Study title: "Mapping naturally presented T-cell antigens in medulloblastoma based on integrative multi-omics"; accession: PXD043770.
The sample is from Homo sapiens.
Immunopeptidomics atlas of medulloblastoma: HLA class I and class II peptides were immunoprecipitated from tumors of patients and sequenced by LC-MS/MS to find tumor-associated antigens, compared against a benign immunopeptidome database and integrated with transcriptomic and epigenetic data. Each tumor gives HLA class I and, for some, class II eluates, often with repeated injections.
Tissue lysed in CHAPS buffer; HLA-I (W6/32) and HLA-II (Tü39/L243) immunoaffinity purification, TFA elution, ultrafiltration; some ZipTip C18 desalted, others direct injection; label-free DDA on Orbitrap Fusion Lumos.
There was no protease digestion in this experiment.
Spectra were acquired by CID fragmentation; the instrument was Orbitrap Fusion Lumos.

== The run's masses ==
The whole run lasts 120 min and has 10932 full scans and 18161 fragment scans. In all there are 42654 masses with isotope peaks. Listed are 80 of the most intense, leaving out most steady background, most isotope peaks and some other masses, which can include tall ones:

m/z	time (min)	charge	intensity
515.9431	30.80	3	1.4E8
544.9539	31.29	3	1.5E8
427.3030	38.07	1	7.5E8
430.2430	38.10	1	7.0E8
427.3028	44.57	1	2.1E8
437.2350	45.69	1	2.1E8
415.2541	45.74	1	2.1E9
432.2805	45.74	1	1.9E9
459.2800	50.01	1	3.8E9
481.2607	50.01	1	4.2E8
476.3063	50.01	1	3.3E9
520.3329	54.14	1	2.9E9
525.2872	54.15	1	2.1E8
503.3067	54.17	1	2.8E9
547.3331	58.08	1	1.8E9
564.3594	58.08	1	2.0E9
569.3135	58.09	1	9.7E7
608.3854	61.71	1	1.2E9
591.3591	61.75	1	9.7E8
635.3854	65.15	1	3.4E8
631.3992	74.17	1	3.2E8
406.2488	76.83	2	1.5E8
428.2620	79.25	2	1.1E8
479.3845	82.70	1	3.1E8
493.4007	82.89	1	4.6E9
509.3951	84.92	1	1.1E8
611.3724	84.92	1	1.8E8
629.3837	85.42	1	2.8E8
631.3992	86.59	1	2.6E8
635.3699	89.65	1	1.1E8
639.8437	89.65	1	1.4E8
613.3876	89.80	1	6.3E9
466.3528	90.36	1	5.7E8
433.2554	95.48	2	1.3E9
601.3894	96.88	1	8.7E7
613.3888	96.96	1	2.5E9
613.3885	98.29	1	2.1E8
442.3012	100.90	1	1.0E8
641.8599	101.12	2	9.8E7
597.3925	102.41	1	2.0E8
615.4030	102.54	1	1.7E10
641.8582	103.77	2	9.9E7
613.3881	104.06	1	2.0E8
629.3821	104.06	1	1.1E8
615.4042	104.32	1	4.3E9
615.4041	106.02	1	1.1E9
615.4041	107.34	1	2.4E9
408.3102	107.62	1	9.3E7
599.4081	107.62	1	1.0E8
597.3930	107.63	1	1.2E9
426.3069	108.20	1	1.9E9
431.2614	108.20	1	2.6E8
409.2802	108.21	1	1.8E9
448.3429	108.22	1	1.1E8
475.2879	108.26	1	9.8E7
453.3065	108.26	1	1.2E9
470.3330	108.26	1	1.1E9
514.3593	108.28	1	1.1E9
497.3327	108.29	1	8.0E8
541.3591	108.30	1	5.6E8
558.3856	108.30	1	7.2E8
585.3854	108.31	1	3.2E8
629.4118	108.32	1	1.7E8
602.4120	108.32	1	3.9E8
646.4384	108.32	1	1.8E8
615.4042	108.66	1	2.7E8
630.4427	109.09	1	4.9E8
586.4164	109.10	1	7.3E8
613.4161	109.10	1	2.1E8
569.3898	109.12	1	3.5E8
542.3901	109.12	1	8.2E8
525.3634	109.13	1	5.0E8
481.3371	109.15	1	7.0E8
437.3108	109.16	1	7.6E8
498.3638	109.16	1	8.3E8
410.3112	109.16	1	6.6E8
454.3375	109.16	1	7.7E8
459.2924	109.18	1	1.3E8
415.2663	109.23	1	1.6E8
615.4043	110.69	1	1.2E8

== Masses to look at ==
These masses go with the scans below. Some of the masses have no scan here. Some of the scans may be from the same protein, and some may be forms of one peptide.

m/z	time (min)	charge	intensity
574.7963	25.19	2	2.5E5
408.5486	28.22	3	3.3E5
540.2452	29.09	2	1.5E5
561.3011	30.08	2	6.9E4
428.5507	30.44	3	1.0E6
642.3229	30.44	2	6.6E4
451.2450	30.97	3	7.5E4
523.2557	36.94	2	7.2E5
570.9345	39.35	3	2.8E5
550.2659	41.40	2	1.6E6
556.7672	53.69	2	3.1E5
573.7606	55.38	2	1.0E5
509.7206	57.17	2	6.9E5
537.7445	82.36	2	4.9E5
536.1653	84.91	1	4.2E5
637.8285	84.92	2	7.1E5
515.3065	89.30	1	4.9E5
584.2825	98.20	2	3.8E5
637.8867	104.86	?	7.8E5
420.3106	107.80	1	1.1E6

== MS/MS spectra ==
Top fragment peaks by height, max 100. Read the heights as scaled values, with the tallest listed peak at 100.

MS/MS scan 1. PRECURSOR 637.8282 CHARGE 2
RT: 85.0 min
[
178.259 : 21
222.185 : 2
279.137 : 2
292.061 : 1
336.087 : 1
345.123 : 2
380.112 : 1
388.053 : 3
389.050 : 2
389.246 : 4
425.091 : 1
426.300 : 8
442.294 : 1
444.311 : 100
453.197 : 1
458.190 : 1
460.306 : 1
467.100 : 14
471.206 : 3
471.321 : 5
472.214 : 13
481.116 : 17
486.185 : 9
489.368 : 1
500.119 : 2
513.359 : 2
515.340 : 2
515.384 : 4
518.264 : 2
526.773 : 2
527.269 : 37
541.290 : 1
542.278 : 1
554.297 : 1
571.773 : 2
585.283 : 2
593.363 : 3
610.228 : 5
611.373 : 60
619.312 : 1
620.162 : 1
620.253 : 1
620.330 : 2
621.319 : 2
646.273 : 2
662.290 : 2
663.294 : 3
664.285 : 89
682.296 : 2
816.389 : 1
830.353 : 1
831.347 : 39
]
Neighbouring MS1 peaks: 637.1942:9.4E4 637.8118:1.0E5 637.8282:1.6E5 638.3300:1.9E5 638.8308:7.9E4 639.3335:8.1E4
Assignment: no confident match

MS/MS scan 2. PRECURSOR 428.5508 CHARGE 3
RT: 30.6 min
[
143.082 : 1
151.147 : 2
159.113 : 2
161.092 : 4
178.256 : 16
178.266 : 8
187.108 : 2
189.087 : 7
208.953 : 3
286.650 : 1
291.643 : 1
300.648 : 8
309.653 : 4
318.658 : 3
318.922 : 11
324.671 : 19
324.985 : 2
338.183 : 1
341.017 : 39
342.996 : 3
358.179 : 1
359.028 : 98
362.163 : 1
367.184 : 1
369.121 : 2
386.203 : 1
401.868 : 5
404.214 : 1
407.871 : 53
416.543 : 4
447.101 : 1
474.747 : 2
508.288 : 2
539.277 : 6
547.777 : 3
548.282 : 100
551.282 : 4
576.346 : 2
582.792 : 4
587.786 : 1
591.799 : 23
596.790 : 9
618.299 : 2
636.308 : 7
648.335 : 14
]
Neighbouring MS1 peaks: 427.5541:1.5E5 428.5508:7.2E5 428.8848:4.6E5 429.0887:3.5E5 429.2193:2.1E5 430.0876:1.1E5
Assignment: TSFRGSPFQEK
Estimated confidence: confident
From: Cannabinoid receptor 1 (CNR1, P21554)
Ions assigned: 161.09 [a2+], 189.09 [b2+], 309.65 [b6-H2O++], 318.66 [b6++], 324.67 [y5++], 358.18 [b7-H2O++], 367.18 [b7++], 386.20 [y3-H2O+], 404.21 [y3+], 474.75 [y8++], 539.28 [y9-H2O++], 548.28 [y9++], 551.28 [y4+], 582.79 [y10-H2O++], 591.80 [y10++], 618.30 [b6-H2O+], 636.31 [b6+], 648.34 [y5+]

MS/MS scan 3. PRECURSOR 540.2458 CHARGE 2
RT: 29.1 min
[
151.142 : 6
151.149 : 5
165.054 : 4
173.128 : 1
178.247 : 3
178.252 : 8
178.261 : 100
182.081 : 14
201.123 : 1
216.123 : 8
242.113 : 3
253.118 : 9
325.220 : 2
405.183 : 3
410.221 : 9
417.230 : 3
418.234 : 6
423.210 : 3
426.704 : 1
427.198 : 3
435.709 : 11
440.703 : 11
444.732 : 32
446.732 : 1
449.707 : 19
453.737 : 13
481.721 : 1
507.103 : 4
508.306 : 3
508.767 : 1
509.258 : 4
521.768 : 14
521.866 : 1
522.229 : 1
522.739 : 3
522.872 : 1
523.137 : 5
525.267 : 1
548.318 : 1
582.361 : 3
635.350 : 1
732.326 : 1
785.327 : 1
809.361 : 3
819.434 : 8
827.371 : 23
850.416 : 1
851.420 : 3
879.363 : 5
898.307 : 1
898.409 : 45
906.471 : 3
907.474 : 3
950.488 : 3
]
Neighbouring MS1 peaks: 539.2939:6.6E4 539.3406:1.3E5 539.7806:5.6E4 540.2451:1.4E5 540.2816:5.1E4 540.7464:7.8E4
Assignment: SIM(+15.99)EHNVAY
Estimated confidence: confident
From: Protein kinase C beta type (PRKCB, P05771)
Ions assigned: 173.13 [a2+], 182.08 [y1+], 201.12 [b2+], 253.12 [y2+], 405.18 [b7-H2O++], 440.70 [b8-H2O++], 449.71 [b8++], 732.33 [y6+], 809.36 [b7-H2O+], 827.37 [b7+], 879.36 [y7+], 898.41 [b8+]

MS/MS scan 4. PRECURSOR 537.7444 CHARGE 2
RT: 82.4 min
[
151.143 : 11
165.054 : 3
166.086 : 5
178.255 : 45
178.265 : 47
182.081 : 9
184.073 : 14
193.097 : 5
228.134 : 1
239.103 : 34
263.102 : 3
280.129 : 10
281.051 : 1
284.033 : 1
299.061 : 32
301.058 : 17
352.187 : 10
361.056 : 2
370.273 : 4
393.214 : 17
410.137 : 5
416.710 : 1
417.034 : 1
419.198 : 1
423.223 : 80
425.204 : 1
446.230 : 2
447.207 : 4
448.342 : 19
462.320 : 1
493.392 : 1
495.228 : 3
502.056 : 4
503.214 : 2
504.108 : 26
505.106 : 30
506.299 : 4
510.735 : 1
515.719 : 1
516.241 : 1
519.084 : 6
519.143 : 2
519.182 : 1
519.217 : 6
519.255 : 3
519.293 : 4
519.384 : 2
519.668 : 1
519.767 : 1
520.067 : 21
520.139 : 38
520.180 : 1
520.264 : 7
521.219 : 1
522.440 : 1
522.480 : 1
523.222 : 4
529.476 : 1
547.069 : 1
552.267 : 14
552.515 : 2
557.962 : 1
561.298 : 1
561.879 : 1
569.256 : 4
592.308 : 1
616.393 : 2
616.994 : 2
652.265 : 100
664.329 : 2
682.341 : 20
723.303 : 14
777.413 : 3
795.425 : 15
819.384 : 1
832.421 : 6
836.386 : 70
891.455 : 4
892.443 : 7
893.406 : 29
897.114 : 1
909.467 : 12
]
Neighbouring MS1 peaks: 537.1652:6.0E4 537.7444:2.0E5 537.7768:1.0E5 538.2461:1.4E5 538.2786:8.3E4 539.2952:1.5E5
Assignment: DM(+15.99)FLEALGY
Estimated confidence: confident
From: PDZ and LIM domain protein 5 (PDLIM5, Q96HC4)
Ions assigned: 182.08 [y1+], 239.10 [y2+], 352.19 [y3+], 410.14 [b3+], 423.22 [y4+], 495.23 [a4+], 523.22 [b4+], 552.27 [y5+], 652.27 [b5+], 723.30 [b6+], 836.39 [b7+], 893.41 [b8+]
Further peaks fit a co-eluting peptide: ELPDNILNF (2+, m/z 537.78): 166.09 [y1+], 280.13 [y2+], 393.21 [y3+], 506.30 [y4+], 569.26 [b5+], 682.34 [b6+], 795.43 [b7+], 832.42 [y7+], 909.47 [b8+]

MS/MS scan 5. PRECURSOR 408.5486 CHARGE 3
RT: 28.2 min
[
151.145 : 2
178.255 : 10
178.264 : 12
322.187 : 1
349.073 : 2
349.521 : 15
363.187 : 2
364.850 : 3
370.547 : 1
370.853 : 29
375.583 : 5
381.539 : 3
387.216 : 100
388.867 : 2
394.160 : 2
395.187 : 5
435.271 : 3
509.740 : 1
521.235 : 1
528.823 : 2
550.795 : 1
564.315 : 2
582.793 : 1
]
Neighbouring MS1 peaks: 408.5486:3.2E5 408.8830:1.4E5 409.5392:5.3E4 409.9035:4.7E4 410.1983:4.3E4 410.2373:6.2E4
Assignment: RRM(+15.99)AEEFRL
Estimated confidence: probable
From: DNA-directed RNA polymerase II subunit RPB1 (POLR2A, P24928)
Ions assigned: 387.22 [precursor-CH4SO+++], 395.19 [b6++], 435.27 [y3+], 564.32 [y4+]

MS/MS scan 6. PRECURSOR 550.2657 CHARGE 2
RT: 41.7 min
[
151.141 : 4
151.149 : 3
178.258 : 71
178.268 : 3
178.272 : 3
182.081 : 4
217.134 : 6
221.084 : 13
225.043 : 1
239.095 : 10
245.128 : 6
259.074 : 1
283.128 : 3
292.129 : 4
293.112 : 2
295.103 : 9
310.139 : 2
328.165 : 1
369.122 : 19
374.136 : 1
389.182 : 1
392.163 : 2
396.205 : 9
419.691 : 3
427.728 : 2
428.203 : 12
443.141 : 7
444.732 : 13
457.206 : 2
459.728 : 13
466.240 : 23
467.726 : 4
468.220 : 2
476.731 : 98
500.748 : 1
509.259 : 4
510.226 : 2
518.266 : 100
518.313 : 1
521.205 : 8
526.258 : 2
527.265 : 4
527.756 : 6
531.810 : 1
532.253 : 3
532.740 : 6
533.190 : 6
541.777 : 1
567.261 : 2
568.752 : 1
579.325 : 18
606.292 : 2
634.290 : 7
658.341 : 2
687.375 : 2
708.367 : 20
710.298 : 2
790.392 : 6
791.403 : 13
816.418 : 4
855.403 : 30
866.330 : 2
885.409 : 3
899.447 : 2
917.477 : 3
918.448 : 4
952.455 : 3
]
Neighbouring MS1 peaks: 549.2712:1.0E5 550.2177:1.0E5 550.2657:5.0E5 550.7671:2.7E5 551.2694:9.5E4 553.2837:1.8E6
Assignment: FPM(+15.99)EIRQY
Estimated confidence: confident
From: Signal transducer and activator of transcription 1-alpha/beta (STAT1, P42224)
Ions assigned: 182.08 [y1+], 217.13 [a2+], 245.13 [b2+], 292.13 [y2-H2O+], 293.11 [y2-NH3+], 310.14 [y2+], 328.17 [b3-CH4SO+], 374.14 [int. PM(+15.99)E], 392.16 [b3+], 396.21 [y6-CH4SO++], 419.69 [y6-NH3++], 428.20 [y6++], 444.73 [y7-CH4SO++], 457.21 [b4-CH4SO+], 459.73 [b7++], 466.24 [y3+], 467.73 [y7-H2O++], 468.22 [y7-NH3++], 476.73 [y7++], 518.27 [precursor-CH4SO++], 521.21 [b4+], 579.33 [y4+], 606.29 [a5+], 634.29 [b5+], 708.37 [y5+], 790.39 [b6+], 791.40 [y6-CH4SO+], 855.40 [y6+], 918.45 [b7+], 952.46 [y7+]

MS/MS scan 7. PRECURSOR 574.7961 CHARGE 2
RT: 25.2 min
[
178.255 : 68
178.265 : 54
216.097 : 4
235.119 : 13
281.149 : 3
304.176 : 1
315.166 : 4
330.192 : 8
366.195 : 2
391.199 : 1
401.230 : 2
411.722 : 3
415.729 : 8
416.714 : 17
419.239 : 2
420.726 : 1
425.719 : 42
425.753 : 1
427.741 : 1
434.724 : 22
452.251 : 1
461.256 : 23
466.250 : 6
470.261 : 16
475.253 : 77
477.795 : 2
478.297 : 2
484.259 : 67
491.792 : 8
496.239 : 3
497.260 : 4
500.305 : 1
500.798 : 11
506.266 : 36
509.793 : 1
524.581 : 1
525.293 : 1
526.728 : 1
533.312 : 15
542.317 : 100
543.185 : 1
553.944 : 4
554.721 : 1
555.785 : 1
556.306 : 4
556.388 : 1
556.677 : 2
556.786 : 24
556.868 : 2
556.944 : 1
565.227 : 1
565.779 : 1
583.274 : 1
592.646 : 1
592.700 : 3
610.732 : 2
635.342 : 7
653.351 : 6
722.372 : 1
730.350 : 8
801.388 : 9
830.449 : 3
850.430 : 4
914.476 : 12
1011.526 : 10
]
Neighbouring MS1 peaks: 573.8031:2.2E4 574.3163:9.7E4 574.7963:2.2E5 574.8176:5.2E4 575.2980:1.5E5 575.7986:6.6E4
Assignment: HPIAPHSQVY
Estimated confidence: confident
From: Palmdelphin (PALMD, Q9NP74)
Ions assigned: 216.10 [int. SQ], 235.12 [b2+], 281.15 [y2+], 315.17 [int. SQV], 330.19 [b3-H2O+], 391.20 [y3-H2O+], 401.23 [b4-H2O+], 419.24 [b4+], 425.72 [b8-H2O++], 434.72 [b8++], 475.25 [b9-H2O++], 484.26 [b9++], 496.24 [y4+], 497.26 [y9-H2O++], 506.27 [y9++], 635.34 [b6-H2O+], 653.35 [b6+], 722.37 [b7-H2O+], 730.35 [y6+], 801.39 [y7+], 850.43 [b8-H2O+], 914.48 [y8+], 1011.53 [y9+]

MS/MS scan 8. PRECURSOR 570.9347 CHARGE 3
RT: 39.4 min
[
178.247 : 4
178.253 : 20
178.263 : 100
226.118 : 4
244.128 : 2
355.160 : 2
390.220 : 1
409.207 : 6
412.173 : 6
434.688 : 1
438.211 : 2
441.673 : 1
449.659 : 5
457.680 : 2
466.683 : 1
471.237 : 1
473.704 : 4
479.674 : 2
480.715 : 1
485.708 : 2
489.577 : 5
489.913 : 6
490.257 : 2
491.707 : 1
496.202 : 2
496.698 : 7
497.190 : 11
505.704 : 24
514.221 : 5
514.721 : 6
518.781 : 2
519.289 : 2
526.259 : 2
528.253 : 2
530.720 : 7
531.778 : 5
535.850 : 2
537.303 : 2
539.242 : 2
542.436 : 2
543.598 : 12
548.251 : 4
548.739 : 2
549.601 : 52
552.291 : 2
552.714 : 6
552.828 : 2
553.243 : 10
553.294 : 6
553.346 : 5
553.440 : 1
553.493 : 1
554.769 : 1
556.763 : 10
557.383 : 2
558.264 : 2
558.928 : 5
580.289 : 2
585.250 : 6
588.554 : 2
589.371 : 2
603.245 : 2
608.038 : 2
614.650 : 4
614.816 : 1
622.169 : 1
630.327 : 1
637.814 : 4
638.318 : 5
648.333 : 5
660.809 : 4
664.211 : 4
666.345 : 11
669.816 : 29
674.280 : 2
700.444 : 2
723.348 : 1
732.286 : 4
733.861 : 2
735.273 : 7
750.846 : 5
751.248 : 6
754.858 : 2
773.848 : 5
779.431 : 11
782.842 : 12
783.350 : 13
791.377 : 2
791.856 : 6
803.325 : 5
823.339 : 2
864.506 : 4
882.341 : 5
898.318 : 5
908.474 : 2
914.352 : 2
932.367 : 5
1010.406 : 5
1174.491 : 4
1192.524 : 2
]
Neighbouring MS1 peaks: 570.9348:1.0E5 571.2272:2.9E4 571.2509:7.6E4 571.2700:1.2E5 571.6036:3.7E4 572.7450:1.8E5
Assignment: not identified

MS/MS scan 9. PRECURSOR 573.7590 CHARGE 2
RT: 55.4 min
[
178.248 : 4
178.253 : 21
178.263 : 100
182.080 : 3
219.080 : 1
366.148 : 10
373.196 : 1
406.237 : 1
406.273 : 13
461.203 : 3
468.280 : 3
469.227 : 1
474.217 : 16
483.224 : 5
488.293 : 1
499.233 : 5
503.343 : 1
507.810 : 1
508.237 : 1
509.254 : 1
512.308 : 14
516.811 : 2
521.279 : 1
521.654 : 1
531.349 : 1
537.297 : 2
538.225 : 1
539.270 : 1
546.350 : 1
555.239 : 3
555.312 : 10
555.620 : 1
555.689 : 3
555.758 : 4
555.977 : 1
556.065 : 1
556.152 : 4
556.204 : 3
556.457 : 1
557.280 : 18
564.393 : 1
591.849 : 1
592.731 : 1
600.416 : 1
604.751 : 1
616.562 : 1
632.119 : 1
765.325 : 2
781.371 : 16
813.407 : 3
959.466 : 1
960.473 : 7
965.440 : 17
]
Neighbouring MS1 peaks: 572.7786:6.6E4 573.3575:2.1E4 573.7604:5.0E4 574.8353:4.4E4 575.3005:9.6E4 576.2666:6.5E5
Assignment: M(+15.99)AFPSSQSLY
Estimated confidence: possible
From: Forkhead box protein C1 (FOXC1, Q12948), if the peptide is right
Ions assigned: 182.08 [y1+], 219.08 [b2+], 366.15 [b3+], 765.33 [b7+], 781.37 [y7+], 965.44 [b9+]

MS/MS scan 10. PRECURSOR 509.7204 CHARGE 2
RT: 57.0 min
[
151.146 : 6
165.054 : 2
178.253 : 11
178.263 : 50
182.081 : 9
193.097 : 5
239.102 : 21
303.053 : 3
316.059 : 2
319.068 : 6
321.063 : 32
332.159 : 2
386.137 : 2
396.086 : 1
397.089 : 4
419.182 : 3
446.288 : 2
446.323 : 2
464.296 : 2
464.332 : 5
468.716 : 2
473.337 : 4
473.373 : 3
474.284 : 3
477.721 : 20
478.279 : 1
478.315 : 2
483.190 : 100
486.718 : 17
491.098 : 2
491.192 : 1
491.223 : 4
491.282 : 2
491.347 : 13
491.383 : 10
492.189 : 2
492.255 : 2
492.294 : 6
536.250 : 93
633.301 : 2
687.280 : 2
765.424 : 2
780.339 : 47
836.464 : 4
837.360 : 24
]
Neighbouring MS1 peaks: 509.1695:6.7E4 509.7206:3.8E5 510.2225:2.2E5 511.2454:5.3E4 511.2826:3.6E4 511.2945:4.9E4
Assignment: YPAGFPM(+15.99)GY
Estimated confidence: confident
From: Myelin-associated neurite-outgrowth inhibitor (FAM168B, A1KXE4)
Ions assigned: 182.08 [y1+], 239.10 [y2+], 332.16 [b3+], 386.14 [y3+], 477.72 [precursor-CH4SO++], 483.19 [y4+], 536.25 [b5+], 633.30 [b6+], 687.28 [y6+], 780.34 [b7+], 837.36 [b8+]

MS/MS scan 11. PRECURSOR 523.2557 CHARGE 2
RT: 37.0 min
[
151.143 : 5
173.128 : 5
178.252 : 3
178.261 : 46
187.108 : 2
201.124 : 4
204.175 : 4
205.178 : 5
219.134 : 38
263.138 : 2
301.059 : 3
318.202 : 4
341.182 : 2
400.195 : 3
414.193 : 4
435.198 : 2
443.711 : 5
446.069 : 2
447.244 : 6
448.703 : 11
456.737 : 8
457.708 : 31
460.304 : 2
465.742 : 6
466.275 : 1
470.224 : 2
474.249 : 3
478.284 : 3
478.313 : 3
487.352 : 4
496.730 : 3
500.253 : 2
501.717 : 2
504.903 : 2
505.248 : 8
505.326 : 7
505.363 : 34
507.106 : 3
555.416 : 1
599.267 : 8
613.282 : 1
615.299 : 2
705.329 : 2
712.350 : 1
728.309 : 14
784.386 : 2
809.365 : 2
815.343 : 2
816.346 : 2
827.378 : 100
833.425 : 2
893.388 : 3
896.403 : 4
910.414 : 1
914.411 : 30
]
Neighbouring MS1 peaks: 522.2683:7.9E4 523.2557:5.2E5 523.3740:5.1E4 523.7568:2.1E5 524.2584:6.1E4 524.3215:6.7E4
Assignment: DPKEEEVSL
Estimated confidence: confident
From: Actin-binding protein WASF2 (WASF2, Q9Y6W5)
Ions assigned: 187.11 [int. VS], 201.12 [y2-H2O+], 219.13 [y2+], 318.20 [y3+], 341.18 [b3+], 414.19 [b7++], 447.24 [y4+], 448.70 [b8-H2O++], 456.74 [y8-H2O++], 457.71 [b8++], 465.74 [y8++], 470.22 [b4+], 599.27 [b5+], 613.28 [int. PKEEE], 705.33 [y6+], 712.35 [int. PKEEEV], 728.31 [b6+], 809.37 [b7-H2O+], 827.38 [b7+], 833.43 [y7+], 896.40 [b8-H2O+], 914.41 [b8+]

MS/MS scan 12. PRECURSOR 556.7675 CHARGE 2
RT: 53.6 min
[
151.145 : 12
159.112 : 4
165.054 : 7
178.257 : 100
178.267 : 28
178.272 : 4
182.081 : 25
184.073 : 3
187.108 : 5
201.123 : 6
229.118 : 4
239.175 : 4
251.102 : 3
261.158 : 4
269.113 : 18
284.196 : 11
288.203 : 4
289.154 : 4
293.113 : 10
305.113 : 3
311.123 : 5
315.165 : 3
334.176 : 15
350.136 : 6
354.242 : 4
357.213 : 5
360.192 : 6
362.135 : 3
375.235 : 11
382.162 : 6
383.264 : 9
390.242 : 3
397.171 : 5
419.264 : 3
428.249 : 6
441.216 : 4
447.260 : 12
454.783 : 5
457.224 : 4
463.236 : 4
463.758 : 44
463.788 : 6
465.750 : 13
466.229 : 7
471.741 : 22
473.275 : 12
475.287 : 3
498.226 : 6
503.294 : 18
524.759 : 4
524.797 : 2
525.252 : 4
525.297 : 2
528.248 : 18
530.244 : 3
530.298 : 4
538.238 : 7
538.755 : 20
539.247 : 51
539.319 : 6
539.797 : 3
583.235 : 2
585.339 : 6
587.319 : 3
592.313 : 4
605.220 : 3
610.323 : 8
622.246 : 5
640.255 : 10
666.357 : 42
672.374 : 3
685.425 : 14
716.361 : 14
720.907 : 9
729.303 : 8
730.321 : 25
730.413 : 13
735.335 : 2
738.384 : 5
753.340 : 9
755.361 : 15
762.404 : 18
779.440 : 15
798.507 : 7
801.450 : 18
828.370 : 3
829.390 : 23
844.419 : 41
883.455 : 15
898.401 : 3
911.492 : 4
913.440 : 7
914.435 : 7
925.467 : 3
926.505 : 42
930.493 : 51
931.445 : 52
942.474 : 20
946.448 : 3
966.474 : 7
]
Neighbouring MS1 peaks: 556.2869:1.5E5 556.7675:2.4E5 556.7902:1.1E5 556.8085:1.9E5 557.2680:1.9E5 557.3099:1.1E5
Assignment: VPYLGGEQSY
Estimated confidence: confident
From: Forkhead box protein C1 (FOXC1, Q12948)
Ions assigned: 182.08 [y1+], 251.10 [y2-H2O+], 269.11 [y2+], 360.19 [b3+], 397.17 [y3+], 473.28 [b4+], 530.30 [b5+], 583.24 [y5+], 587.32 [b6+], 622.25 [y6-H2O+], 640.26 [y6+], 716.36 [b7+], 735.34 [y7-H2O+], 753.34 [y7+], 844.42 [b8+], 898.40 [y8-H2O+], 913.44 [b9-H2O+], 914.44 [b9-H2O+ isotope], 931.45 [b9+]
Further peaks fit a co-eluting peptide: DIKPYIAEY (2+, m/z 556.29): 229.12 [b2+], 311.12 [y2+], 357.21 [b3+], 382.16 [y3+], 730.41 [b6+], 755.36 [y6+], 801.45 [b7+], 883.46 [y7+], 930.49 [b8+]

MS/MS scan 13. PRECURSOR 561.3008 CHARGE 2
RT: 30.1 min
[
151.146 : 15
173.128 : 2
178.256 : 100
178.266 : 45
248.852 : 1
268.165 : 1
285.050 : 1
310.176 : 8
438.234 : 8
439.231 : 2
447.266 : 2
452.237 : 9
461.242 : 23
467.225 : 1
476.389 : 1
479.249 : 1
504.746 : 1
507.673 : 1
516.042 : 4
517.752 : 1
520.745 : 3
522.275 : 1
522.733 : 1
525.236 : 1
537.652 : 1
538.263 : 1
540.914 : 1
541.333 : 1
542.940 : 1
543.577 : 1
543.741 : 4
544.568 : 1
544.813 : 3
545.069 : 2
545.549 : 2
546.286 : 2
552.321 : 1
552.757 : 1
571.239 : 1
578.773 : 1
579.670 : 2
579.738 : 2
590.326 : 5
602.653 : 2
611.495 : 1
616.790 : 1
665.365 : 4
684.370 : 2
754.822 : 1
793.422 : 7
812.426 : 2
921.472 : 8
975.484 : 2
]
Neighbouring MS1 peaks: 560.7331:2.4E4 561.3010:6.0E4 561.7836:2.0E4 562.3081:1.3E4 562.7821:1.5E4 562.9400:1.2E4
Assignment: SIQQNIQYK
Estimated confidence: confident
From: Nuclear receptor subfamily 1 group D member 1 (NR1D1, P20393) (or a close relative)
Ions assigned: 173.13 [a2+], 310.18 [y2+], 438.23 [y3+], 439.23 [b4-H2O+], 461.24 [y7++], 665.37 [y5+], 684.37 [b6+], 793.42 [y6+], 812.43 [b7+], 921.47 [y7+], 975.48 [b8+]

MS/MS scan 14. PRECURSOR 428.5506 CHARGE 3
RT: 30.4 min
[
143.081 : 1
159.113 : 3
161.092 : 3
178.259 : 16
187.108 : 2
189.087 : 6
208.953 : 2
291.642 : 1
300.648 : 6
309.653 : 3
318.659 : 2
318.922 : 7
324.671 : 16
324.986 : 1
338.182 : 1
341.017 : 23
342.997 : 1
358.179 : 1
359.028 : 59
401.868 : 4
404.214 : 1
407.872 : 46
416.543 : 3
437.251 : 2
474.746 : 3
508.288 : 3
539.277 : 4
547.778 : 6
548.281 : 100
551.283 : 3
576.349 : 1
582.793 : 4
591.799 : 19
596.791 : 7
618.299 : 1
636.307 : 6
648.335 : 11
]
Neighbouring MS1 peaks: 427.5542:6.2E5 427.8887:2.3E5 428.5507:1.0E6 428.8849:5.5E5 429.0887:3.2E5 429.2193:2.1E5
Same precursor as scan 2 and at about the same time. Recurring here: scan 2's b6++, y3+, y4+, y5+, y5++, y8++, y9++ and y10++.
Assignment: TSFRGSPFQEK
Estimated confidence: confident
From: Cannabinoid receptor 1 (CNR1, P21554)
Ions assigned: 161.09 [a2+], 189.09 [b2+], 309.65 [b6-H2O++], 318.66 [b6++], 324.67 [y5++], 358.18 [b7-H2O++], 404.21 [y3+], 474.75 [y8++], 539.28 [y9-H2O++], 548.28 [y9++], 551.28 [y4+], 582.79 [y10-H2O++], 591.80 [y10++], 618.30 [b6-H2O+], 636.31 [b6+], 648.34 [y5+]

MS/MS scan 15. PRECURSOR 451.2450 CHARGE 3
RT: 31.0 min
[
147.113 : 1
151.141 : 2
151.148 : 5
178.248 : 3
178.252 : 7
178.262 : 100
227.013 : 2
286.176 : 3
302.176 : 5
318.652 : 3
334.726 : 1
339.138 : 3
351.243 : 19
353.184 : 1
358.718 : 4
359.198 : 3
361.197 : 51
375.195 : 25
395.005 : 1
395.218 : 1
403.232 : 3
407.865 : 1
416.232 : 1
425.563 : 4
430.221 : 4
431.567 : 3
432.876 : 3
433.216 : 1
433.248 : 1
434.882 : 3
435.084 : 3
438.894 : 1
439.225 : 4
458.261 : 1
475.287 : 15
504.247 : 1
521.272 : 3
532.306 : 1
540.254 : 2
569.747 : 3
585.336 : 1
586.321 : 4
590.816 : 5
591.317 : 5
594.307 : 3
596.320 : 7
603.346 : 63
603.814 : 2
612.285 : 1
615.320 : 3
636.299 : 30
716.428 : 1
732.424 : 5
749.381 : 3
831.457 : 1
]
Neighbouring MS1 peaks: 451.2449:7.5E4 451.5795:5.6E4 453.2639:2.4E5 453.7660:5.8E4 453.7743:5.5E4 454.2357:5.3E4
Assignment: KTYQDIQNTIK
Estimated confidence: confident
From: DNA-directed RNA polymerase II subunit RPB1 (POLR2A, P24928)
Ions assigned: 147.11 [y1+], 302.18 [y5++], 318.65 [b5++], 358.72 [y6++], 375.20 [b6++], 416.23 [y7++], 430.22 [b7-H2O++], 439.23 [b7++], 458.26 [y4-NH3+], 475.29 [y4+], 504.25 [b4-NH3+], 521.27 [b4+], 585.34 [y5-H2O+], 586.32 [y5-NH3+], 594.31 [b10-H2O++], 603.35 [y5+], 636.30 [b5+], 716.43 [y6+], 749.38 [b6+], 831.46 [y7+]

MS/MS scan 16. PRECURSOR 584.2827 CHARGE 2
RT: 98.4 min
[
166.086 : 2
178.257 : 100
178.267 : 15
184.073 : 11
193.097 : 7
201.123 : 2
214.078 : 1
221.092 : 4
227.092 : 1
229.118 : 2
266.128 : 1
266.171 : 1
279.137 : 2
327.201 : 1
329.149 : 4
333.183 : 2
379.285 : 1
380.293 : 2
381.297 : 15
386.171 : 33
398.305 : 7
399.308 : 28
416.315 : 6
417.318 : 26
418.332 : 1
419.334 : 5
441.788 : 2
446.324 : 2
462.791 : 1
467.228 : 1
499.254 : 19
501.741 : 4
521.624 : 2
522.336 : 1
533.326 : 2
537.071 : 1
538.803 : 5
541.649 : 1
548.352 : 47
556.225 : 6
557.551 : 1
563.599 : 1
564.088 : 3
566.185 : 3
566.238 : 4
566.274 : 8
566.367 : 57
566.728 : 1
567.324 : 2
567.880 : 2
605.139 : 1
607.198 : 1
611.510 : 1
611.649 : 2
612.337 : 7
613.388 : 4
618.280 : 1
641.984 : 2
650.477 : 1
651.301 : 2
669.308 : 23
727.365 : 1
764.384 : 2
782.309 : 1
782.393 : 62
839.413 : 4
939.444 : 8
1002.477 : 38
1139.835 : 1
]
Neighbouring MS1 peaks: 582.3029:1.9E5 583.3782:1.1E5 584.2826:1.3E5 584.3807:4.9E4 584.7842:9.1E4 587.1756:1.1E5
Assignment: DLPDDLIGYF
Estimated confidence: confident
From: Sorting nexin-17 (SNX17, Q15036)
Ions assigned: 166.09 [y1+], 201.12 [a2+], 229.12 [b2+], 329.15 [y2+], 386.17 [y3+], 499.25 [y4+], 556.23 [b5+], 612.34 [y5+], 651.30 [b6-H2O+], 669.31 [b6+], 727.37 [y6+], 764.38 [b7-H2O+], 782.39 [b7+], 839.41 [b8+], 939.44 [y8+], 1002.48 [b9+]

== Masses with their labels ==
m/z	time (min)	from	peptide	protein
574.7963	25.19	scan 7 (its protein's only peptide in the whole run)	HPIAPHSQVY	PALMD (rests on one peptide)
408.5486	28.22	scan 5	RRM(+15.99)AEEFRL	POLR2A
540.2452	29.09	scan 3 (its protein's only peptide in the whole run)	SIM(+15.99)EHNVAY	PRKCB (rests on one peptide)
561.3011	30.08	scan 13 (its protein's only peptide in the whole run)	SIQQNIQYK	NR1D1 (or a close relative) (rests on one peptide)
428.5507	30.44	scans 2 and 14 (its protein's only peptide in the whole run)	TSFRGSPFQEK	CNR1 (rests on one peptide)
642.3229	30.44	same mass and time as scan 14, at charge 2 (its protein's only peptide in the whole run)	TSFRGSPFQEK	CNR1 (rests on one peptide)
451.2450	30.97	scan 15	KTYQDIQNTIK	POLR2A
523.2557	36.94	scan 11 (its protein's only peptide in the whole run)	DPKEEEVSL	WASF2 (rests on one peptide)
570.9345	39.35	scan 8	no label	-
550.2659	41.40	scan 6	FPM(+15.99)EIRQY	STAT1
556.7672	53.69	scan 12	VPYLGGEQSY	FOXC1
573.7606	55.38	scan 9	M(+15.99)AFPSSQSLY (uncertain)	FOXC1, if the peptide is right
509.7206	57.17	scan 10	YPAGFPM(+15.99)GY	FAM168B
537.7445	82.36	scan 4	DM(+15.99)FLEALGY	PDLIM5
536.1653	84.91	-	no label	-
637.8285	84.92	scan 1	no label	-
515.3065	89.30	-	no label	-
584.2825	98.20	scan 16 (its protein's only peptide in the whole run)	DLPDDLIGYF	SNX17 (rests on one peptide)
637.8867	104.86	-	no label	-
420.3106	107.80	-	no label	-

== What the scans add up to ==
- Scans 5 and 15: 2 peptides of DNA-directed RNA polymerase II subunit RPB1 (POLR2A, P24928). These scans cover residues 697-707 and 1052-1060 of its 1970 residues.